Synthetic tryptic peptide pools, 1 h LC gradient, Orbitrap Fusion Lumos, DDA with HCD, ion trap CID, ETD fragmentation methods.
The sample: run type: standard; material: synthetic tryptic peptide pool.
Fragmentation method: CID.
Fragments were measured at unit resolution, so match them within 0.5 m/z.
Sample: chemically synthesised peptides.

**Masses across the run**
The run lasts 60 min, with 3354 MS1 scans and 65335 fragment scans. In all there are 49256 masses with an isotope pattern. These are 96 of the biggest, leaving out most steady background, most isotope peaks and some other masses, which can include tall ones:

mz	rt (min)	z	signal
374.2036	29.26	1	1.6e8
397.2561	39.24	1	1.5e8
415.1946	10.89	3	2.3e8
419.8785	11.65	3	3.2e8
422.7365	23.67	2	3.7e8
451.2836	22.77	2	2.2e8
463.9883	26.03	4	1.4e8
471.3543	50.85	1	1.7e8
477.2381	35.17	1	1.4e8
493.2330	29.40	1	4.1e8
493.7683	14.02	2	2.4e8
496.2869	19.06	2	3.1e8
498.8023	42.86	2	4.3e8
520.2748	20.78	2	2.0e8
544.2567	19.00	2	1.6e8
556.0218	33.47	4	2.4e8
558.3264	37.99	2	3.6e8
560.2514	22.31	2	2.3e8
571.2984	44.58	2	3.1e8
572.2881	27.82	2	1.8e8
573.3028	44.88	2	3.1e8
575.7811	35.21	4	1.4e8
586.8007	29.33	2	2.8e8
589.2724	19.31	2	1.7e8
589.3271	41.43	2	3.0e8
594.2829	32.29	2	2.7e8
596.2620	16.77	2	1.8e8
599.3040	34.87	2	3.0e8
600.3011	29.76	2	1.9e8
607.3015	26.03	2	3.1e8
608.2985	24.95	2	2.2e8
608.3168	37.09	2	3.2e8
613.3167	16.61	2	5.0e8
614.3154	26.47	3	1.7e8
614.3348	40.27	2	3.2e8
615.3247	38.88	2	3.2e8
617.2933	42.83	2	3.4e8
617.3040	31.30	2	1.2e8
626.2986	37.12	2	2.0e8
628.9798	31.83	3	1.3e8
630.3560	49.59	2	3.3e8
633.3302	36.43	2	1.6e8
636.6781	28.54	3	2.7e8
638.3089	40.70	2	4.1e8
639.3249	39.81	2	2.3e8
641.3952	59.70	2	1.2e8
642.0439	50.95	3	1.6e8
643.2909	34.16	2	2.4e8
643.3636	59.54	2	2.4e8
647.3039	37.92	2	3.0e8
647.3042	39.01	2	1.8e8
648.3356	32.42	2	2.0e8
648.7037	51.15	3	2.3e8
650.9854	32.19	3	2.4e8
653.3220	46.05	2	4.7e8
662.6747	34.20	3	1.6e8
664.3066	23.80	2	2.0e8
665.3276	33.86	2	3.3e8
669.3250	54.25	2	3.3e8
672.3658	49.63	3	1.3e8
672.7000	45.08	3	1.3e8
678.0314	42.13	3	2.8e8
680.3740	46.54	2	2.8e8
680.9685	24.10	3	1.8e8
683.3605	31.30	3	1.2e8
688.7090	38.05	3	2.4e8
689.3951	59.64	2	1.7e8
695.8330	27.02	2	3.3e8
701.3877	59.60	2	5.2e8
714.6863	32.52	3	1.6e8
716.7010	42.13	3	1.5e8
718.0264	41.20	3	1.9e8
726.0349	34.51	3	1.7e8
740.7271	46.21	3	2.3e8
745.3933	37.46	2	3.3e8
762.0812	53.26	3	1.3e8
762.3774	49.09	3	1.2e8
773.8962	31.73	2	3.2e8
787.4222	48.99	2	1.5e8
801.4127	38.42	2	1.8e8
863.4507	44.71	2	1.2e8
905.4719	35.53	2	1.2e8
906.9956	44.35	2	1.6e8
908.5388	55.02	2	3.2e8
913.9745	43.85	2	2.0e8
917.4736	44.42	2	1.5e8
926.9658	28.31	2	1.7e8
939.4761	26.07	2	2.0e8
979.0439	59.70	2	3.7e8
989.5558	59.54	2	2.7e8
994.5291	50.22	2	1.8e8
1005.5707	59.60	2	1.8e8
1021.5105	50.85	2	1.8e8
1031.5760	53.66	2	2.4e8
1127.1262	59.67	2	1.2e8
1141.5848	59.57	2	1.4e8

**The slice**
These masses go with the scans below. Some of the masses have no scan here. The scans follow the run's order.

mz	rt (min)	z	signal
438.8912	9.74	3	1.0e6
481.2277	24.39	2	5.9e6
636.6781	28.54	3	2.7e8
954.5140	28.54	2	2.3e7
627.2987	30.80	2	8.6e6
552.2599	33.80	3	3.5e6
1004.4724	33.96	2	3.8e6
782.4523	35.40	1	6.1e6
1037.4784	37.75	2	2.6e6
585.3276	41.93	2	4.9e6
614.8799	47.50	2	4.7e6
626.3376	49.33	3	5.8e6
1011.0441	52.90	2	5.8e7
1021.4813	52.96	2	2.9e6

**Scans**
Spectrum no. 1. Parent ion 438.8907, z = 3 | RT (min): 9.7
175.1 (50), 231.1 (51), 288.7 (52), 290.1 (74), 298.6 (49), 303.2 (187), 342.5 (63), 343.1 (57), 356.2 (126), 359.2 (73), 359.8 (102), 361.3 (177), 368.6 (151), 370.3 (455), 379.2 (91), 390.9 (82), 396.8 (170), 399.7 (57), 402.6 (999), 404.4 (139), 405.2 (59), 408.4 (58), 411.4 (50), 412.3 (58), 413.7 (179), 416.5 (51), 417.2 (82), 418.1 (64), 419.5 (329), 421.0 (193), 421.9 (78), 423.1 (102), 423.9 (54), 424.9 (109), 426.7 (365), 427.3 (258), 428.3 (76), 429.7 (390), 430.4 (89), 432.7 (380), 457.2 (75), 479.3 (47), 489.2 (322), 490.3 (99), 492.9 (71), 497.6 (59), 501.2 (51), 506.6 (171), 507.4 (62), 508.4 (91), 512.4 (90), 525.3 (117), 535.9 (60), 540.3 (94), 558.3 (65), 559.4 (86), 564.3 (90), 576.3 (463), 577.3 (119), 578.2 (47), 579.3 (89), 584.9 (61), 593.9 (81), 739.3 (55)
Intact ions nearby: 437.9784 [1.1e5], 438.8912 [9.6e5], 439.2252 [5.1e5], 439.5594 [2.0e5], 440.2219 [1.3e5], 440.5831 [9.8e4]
Identified fragments:
mz,ion
175.1,y1 +R
303.2,y2 +Q
489.2,y4 +SV
576.3,y5 +S
288.7,y5++
368.6,y6++ +C[+57.0215]
404.4,y7++ +A
525.3,y9++ +LE
593.9,y10++ +H
379.2,b3 +KHL
508.4,b4 +E
579.3,b5 +A
290.1,b5++
739.3,b6 +C[+57.0215]
370.3,b6++
413.7,b7++ +S
457.2,b8++ +S
506.6,b9++ +V
361.3,b3-H2O or b6-H2O++
577.3,y5 isotope
Best hit: KHLEAC[+57.0215]SSVQR, very strong

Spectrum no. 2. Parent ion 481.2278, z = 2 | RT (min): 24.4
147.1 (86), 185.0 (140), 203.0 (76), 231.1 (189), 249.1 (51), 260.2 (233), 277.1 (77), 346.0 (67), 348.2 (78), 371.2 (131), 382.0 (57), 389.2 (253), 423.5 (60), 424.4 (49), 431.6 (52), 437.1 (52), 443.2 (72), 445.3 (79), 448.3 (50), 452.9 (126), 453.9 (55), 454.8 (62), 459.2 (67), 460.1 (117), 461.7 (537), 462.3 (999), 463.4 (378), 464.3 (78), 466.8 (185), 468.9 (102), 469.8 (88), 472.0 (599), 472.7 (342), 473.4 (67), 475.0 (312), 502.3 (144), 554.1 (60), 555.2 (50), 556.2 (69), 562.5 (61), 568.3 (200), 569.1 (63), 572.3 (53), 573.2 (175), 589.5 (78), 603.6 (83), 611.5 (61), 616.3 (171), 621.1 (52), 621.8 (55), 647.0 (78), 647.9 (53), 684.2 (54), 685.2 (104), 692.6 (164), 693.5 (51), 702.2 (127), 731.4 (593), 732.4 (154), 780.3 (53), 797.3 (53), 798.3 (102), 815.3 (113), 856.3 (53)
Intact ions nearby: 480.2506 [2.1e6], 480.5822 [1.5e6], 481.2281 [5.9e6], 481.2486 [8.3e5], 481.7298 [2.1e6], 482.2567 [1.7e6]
Identified fragments:
mz,ion
147.1,y1 +K
260.2,y2 +L
389.2,y3 +E
502.3,y4 +L
616.3,y5 +N
731.4,y6 +D
231.1,b2 +DD
346.0,b3 +D
460.1,b4 +N
573.2,b5 +L
702.2,b6 +E
815.3,b7 +L
371.2,y3-H2O
556.2,b5-NH3
684.2,b6-H2O
685.2,b6-NH3
797.3,b7-H2O
798.3,b7-NH3
203.0,a2
472.0,parent-H2O++
732.4,y6 isotope
Best hit: DDDNLELK, very strong

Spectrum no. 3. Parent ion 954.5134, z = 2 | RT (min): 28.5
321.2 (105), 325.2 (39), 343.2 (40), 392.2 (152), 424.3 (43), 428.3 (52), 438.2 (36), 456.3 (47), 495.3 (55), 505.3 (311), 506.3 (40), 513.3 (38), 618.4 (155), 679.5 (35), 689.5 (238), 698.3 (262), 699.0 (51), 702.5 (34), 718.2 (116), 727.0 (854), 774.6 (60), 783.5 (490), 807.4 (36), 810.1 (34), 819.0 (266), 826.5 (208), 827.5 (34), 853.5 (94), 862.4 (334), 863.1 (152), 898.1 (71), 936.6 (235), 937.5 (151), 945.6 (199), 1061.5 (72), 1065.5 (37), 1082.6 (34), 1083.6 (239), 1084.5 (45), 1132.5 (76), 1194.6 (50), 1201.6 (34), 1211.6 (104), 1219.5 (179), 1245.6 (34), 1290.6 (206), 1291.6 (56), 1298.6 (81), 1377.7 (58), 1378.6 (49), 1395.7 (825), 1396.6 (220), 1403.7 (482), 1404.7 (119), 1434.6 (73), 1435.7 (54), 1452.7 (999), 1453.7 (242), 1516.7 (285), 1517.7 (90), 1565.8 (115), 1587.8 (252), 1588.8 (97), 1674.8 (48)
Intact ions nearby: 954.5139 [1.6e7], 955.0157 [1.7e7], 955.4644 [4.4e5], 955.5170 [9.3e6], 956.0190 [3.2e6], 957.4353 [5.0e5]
Identified fragments:
mz,ion
321.2,y3 +SSK
392.2,y4 +A
505.3,y5 +L
618.4,y6 +I
826.5,y8 +HA
1083.6,y10 +EQ
1211.6,y11 +Q
1298.6,y12 +S
1395.7,y13 +P
698.3,y13++
1452.7,y14 +G
727.0,y14++
1565.8,y15 +L
783.5,y15++
819.0,y16++ +A
862.4,y17++ +S
898.1,y18++ +A
343.2,b4
456.3,b5 +L
513.3,b6 +G
1082.6,b11
1219.5,b12 +H
1290.6,b13 +A
1403.7,b14 +I
702.5,b14++
1516.7,b15 +L
1587.8,b16 +A
1674.8,b17 +S
1194.6,y11-NH3
1377.7,y13-H2O
1434.6,y14-H2O
853.5,y17-H2O++
325.2,b4-H2O
438.2,b5-H2O
495.3,b6-H2O
679.5,b8-H2O
807.4,b9-H2O
1201.6,b12-H2O
428.3,a5
689.5,y7 or y13-H2O++
945.6,parent-H2O++
506.3,y5 isotope
827.5,y8 isotope
1084.5,y10 isotope
1291.6,b13 isotope
1396.6,y13 isotope
1404.7,b14 isotope
1453.7,y14 isotope
1517.7,b15 isotope
1588.8,b16 isotope
Best hit: LASALGPSQEQHAILASSK, very strong

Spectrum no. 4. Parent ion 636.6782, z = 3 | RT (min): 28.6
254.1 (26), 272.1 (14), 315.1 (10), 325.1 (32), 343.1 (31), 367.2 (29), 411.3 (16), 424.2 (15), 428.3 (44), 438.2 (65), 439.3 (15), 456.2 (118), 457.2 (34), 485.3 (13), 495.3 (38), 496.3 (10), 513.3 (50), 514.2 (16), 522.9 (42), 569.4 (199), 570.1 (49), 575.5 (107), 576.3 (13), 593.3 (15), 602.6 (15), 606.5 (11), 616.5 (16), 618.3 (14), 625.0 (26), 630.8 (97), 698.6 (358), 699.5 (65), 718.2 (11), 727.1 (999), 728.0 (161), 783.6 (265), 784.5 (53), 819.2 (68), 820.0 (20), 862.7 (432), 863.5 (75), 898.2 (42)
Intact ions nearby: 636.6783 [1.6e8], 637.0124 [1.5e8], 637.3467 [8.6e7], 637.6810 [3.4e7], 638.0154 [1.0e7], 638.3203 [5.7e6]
The same neutral mass as scan 3, in a different charge state and at about the same time. The peaks in common include scan 3's b5, b6, y13++, y14++, y15++, y16++, y17++ and y18++.
Identified fragments:
mz,ion
698.6,y13++
727.1,y14++ +G
783.6,y15++ +L
522.9,y15+++
819.2,y16++ +A
862.7,y17++ +S
575.5,y17+++
898.2,y18++ +A
343.1,b4
456.2,b5 +L
513.3,b6 +G
569.4,y17-H2O+++
254.1,b3-H2O
325.1,b4-H2O
438.2,b5-H2O
495.3,b6-H2O
630.8,parent-H2O+++
439.3,b5-H2O isotope
457.2,b5 isotope
496.3,b6-H2O isotope
514.2,b6 isotope
Best hit: LASALGPSQEQHAILASSK, strong

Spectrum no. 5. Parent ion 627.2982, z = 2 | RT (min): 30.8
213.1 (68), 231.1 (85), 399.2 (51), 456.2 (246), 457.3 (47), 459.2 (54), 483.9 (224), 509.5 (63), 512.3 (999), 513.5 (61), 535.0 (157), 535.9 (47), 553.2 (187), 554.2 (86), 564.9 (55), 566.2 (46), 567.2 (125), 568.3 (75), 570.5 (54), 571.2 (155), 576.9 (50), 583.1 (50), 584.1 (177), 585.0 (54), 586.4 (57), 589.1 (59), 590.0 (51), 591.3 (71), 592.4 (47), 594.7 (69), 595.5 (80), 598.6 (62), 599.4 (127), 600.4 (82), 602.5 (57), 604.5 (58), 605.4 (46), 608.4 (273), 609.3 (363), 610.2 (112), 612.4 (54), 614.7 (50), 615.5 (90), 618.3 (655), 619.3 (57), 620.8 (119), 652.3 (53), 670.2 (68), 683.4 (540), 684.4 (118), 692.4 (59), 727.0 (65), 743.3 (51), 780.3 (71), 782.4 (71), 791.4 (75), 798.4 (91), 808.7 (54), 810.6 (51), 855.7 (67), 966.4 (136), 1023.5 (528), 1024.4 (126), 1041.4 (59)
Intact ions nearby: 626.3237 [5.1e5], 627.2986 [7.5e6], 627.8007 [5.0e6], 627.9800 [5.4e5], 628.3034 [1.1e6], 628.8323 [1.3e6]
Identified fragments:
mz,ion
399.2,y3 +WGH
456.2,y4 +G
584.1,y5 +Q
683.4,y6 +V
782.4,y7 +V
966.4,y9 +PS
483.9,y9++
1023.5,y10 +G
512.3,y10++
231.1,b2 +TE
571.2,b6
670.2,b7 +V
798.4,b8 +Q
1041.4,b10 +GW
566.2,y5-H2O
567.2,y5-NH3
553.2,b6-H2O
652.3,b7-H2O
780.3,b8-H2O
618.3,parent-H2O++
457.3,y4 isotope
554.2,b6-H2O isotope
585.0,y5 isotope
684.4,y6 isotope
Best hit: TEGPSVVQGWGH, very strong

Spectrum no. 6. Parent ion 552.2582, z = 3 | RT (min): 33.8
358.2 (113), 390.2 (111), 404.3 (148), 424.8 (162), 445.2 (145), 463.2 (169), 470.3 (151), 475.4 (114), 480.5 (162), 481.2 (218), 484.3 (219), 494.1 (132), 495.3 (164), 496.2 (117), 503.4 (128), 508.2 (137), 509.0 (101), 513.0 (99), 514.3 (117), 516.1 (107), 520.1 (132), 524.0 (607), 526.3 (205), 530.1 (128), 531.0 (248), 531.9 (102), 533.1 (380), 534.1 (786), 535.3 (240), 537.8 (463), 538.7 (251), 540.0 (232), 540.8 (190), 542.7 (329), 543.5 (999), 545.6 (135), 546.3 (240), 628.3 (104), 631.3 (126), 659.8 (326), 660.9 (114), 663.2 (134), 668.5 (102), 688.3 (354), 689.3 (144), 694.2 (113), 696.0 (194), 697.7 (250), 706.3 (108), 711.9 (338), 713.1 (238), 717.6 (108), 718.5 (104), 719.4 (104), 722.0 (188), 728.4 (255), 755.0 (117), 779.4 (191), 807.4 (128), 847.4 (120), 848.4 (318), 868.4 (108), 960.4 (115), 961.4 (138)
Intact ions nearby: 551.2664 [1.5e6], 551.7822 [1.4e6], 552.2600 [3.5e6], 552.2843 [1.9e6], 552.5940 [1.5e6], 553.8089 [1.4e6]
Identified fragments:
mz,ion
358.2,y4
445.2,y5 +S
631.3,y6 +W
688.3,y7 +G
848.4,y8 +C[+57.0215]
424.8,y8++
961.4,y9 +L
481.2,y9++
537.8,y10++ +L
722.0,y14++
779.4,y15++ +D
494.1,b5
694.2,b7 +SL
807.4,b8 +L
404.3,b8++
484.3,b9++ +C[+57.0215]
513.0,b10++ +G
755.0,b15++
689.3,y7 isotope
Best hit: PDSGHSLLC[+57.0215]GWSPGGK, very strong

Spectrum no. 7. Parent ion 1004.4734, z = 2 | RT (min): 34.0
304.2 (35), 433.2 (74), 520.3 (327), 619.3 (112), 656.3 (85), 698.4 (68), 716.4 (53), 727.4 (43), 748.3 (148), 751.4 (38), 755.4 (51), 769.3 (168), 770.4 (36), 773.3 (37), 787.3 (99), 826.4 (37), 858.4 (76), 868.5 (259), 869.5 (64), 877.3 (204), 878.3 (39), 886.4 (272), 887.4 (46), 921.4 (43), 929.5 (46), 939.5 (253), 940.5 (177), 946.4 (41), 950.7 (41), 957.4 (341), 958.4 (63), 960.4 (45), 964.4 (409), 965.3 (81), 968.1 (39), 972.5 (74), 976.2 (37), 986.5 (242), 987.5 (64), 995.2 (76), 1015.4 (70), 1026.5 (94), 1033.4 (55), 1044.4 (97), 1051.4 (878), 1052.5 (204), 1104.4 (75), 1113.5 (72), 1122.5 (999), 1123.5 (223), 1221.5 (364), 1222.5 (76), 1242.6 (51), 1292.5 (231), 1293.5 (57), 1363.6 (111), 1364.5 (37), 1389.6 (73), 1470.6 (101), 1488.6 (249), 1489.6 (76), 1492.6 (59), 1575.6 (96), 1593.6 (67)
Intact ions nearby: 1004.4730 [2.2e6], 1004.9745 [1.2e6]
Identified fragments:
mz,ion
304.2,y2 +ER
433.2,y3 +E
520.3,y4 +S
619.3,y5 +V
748.3,y6 +E
877.3,y7 +E
964.4,y8 +S
1051.4,y9 +S
1122.5,y10 +A
1221.5,y11 +V
1292.5,y12 +A
1363.6,y13 +A
1492.6,y14 +E
1593.6,y15 +T
716.4,b7
787.3,b8 +A
886.4,b9 +V
957.4,b10 +A
1044.4,b11 +S
1389.6,b14 +SEE
1488.6,b15 +V
946.4,y8-H2O
1033.4,y9-H2O
1104.4,y10-H2O
698.4,b7-H2O
769.3,b8-H2O
868.5,b9-H2O
939.5,b10-H2O
1026.5,b11-H2O
1113.5,b12-H2O
1242.6,b13-H2O
1470.6,b15-H2O
858.4,a9
929.5,a10
1575.6,b16 or y15-H2O
770.4,b8-H2O isotope
869.5,b9-H2O isotope
878.3,y7 isotope
887.4,b9 isotope
940.5,b10-H2O isotope
958.4,b10 isotope
965.3,y8 isotope
1052.5,y9 isotope
1123.5,y10 isotope
1222.5,y11 isotope
1293.5,y12 isotope
1364.5,y13 isotope
1489.6,b15 isotope
Best hit: TEAITEAAVASSEEVSEER, very strong

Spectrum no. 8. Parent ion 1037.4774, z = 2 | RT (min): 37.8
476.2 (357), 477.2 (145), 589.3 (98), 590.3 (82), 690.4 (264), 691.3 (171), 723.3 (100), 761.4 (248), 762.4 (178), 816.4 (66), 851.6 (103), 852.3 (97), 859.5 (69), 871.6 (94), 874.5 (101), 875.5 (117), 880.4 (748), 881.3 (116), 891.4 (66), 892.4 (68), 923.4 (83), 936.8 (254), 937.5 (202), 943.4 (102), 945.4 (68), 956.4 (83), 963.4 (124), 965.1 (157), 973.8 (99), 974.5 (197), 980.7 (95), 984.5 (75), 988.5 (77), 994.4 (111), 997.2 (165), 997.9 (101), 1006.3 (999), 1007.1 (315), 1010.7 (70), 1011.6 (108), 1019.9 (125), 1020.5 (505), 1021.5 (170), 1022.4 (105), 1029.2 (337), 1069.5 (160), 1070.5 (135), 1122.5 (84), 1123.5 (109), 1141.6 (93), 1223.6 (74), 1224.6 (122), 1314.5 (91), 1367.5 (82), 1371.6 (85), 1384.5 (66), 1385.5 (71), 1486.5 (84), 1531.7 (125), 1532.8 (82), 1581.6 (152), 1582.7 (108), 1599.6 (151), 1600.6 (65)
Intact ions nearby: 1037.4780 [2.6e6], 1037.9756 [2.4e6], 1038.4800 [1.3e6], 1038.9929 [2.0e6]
Identified fragments:
mz,ion
476.2,y4
589.3,y5 +L
690.4,y6 +T
761.4,y7 +A
874.5,y8 +I
1122.5,y10 +TM[+15.9949]
1223.6,y11 +T
851.6,y15++
936.8,y17++ +LG
1384.5,b13
1367.5,b13-NH3
1581.6,b15-NH3
477.2,y4 isotope
1385.5,b13 isotope
1582.7,b15-NH3 isotope
Best hit: DSLGGNC[+57.0215]M[+15.9949]TTM[+15.9949]IATLSLEK, very strong

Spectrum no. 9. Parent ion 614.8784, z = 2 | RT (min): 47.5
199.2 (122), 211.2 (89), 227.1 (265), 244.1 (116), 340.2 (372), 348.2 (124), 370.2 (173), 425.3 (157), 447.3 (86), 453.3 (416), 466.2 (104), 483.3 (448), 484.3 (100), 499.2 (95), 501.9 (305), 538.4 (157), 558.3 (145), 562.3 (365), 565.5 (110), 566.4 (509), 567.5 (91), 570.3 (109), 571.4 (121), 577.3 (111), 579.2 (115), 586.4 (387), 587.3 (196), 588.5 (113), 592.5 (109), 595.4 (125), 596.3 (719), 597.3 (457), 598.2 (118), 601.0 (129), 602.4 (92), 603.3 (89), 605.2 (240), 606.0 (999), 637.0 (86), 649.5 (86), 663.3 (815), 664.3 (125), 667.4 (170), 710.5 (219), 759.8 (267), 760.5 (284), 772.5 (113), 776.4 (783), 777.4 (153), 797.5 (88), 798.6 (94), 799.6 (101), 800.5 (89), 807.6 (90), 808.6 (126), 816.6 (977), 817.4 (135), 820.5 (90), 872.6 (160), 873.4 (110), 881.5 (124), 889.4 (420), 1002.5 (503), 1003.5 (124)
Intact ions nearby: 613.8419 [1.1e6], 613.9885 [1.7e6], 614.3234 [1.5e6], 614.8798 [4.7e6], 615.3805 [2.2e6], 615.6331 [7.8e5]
Identified fragments:
mz,ion
348.2,y3 +NSK
447.3,y4 +V
562.3,y5 +D
663.3,y6 +T
776.4,y7 +L
889.4,y8 +L
1002.5,y9 +L
501.9,y9++
558.3,y10++ +L
227.1,b2 +LL
340.2,b3 +L
453.3,b4 +L
566.4,b5 +L
667.4,b6 +T
881.5,b8 +DV
649.5,b6-H2O
199.2,a2
425.3,a4
538.4,a5
606.0,parent-H2O++
567.5,b5 isotope
664.3,y6 isotope
777.4,y7 isotope
1003.5,y9 isotope
Best hit: LLLLLTDVNSK, very strong

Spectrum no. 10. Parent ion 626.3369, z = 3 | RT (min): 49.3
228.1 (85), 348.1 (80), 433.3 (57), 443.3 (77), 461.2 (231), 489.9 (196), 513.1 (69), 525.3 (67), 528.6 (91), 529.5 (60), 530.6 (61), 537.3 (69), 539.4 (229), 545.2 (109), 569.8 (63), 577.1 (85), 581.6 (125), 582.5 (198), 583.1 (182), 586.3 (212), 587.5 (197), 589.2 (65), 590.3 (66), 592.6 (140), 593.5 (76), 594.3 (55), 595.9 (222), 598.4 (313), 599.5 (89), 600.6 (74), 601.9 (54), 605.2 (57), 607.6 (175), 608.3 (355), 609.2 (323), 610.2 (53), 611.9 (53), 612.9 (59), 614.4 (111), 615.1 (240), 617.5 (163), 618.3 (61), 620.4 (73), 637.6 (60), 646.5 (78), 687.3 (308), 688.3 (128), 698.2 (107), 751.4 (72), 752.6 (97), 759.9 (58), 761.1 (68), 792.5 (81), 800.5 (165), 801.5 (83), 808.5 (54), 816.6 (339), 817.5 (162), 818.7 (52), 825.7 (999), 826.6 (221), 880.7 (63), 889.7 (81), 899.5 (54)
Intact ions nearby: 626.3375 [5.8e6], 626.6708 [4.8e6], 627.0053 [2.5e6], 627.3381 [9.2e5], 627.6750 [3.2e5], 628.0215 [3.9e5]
Identified fragments:
mz,ion
586.3,y5
687.3,y6 +T
800.5,y7 +L
899.5,y8 +V
761.1,y13++
825.7,y14++ +E
889.7,y15++ +Q
228.1,b2 +VQ
489.9,b8++
539.4,b9++ +V
595.9,b10++ +L
646.5,b11++ +T
816.6,b14++ or y14-H2O++
688.3,y6 isotope
801.5,y7 isotope
Best hit: VQEQQHLDVLTGFHLL, very strong

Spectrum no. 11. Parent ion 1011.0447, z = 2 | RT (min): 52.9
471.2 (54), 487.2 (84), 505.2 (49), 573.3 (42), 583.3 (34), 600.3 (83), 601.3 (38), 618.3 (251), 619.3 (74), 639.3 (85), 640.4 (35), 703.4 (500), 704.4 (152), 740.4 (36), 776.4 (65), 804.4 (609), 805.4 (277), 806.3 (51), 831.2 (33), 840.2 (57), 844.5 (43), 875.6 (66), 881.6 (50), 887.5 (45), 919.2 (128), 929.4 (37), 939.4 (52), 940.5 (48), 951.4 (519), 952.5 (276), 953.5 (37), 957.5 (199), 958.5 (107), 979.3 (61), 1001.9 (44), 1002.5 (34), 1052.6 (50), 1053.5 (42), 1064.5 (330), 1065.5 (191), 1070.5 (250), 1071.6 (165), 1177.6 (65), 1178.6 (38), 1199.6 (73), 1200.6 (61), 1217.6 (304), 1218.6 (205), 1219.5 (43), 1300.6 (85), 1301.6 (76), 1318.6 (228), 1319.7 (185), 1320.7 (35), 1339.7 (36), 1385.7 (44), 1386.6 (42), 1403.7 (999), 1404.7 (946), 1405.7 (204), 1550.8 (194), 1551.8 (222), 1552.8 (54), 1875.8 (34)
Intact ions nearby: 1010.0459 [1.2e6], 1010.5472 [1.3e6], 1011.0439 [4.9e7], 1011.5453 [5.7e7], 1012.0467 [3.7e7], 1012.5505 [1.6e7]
Identified fragments:
mz,ion
703.4,y6
804.4,y7 +T
951.4,y8 +F
1064.5,y9 +L
1177.6,y10 +L
1403.7,y12 +PE
1550.8,y13 +F
875.6,y15++ +AQ
919.2,y16++ +S
471.2,b5
618.3,b6 +F
844.5,b8 +PE
957.5,b9 +L
1070.5,b10 +L
1217.6,b11 +F
1318.6,b12 +T
1385.7,y12-H2O
600.3,b6-H2O
939.4,b9-H2O
1052.6,b10-H2O
1199.6,b11-H2O
1300.6,b12-H2O
929.4,a9
619.3,b6 isotope
704.4,y6 isotope
805.4,y7 isotope
952.5,y8 isotope
958.5,b9 isotope
1065.5,y9 isotope
1071.6,b10 isotope
1178.6,y10 isotope
1218.6,b11 isotope
1319.7,b12 isotope
1404.7,y12 isotope
1551.8,y13 isotope
Best hit: AISAQFPELLFTPM[+15.9949]QAIK, very strong

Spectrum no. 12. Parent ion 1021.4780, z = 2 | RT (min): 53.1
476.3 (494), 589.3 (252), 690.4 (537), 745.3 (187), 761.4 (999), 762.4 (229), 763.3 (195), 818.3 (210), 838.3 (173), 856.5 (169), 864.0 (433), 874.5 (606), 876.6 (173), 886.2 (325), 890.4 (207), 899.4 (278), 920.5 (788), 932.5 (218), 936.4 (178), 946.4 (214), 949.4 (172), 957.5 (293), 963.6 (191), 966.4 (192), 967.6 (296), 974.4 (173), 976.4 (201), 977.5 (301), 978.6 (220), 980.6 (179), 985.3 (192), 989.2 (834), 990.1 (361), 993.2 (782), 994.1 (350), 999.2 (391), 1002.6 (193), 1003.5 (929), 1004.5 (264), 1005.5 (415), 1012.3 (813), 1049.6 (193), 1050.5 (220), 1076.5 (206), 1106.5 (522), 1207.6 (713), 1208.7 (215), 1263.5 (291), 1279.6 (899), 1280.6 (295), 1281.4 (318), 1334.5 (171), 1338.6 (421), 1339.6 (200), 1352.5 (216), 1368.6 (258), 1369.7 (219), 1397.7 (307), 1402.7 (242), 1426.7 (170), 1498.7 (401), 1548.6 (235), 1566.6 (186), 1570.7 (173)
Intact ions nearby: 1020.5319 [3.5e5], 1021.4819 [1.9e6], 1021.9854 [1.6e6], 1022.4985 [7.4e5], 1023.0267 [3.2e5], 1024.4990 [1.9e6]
Against scan 8, this peptide measures about 32.00 Da lighter. Recurring here: that scan's y4, y5, y6, y7 and y8. Shifted by that mass, divided by the ion's charge: that scan's b13 to 1352.5, y17++ to 920.5.
Identified fragments:
mz,ion
476.3,y4
589.3,y5 +L
690.4,y6 +T
761.4,y7 +A
874.5,y8 +I
1005.5,y9 +M
1106.5,y10 +T
1207.6,y11 +T
1338.6,y12 +M
1498.7,y13 +C[+57.0215]
864.0,y16++ +GGN
920.5,y17++ +L
936.4,b9
1281.4,b12 +TMI
1352.5,b13 +A
1566.6,b15 +TL
856.5,y8-H2O
818.3,b8-NH3
1263.5,b12-H2O
1334.5,b13-H2O
1548.6,b15-H2O
1012.3,parent-H2O++
762.4,y7 isotope
1208.7,y11 isotope
1339.6,y12 isotope
Best hit: DSLGGNC[+57.0215]MTTMIATLSLEK, strong

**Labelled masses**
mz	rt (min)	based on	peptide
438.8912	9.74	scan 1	KHLEAC[+57.0215]SSVQR
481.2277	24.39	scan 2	DDDNLELK
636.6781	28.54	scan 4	LASALGPSQEQHAILASSK
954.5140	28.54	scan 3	LASALGPSQEQHAILASSK
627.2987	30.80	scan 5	TEGPSVVQGWGH
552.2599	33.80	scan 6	PDSGHSLLC[+57.0215]GWSPGGK
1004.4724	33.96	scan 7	TEAITEAAVASSEEVSEER
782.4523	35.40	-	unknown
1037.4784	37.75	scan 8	DSLGGNC[+57.0215]M[+15.9949]TTM[+15.9949]IATLSLEK
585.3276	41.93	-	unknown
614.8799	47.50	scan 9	LLLLLTDVNSK
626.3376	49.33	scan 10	VQEQQHLDVLTGFHLL
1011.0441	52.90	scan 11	AISAQFPELLFTPM[+15.9949]QAIK
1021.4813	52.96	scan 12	DSLGGNC[+57.0215]MTTMIATLSLEK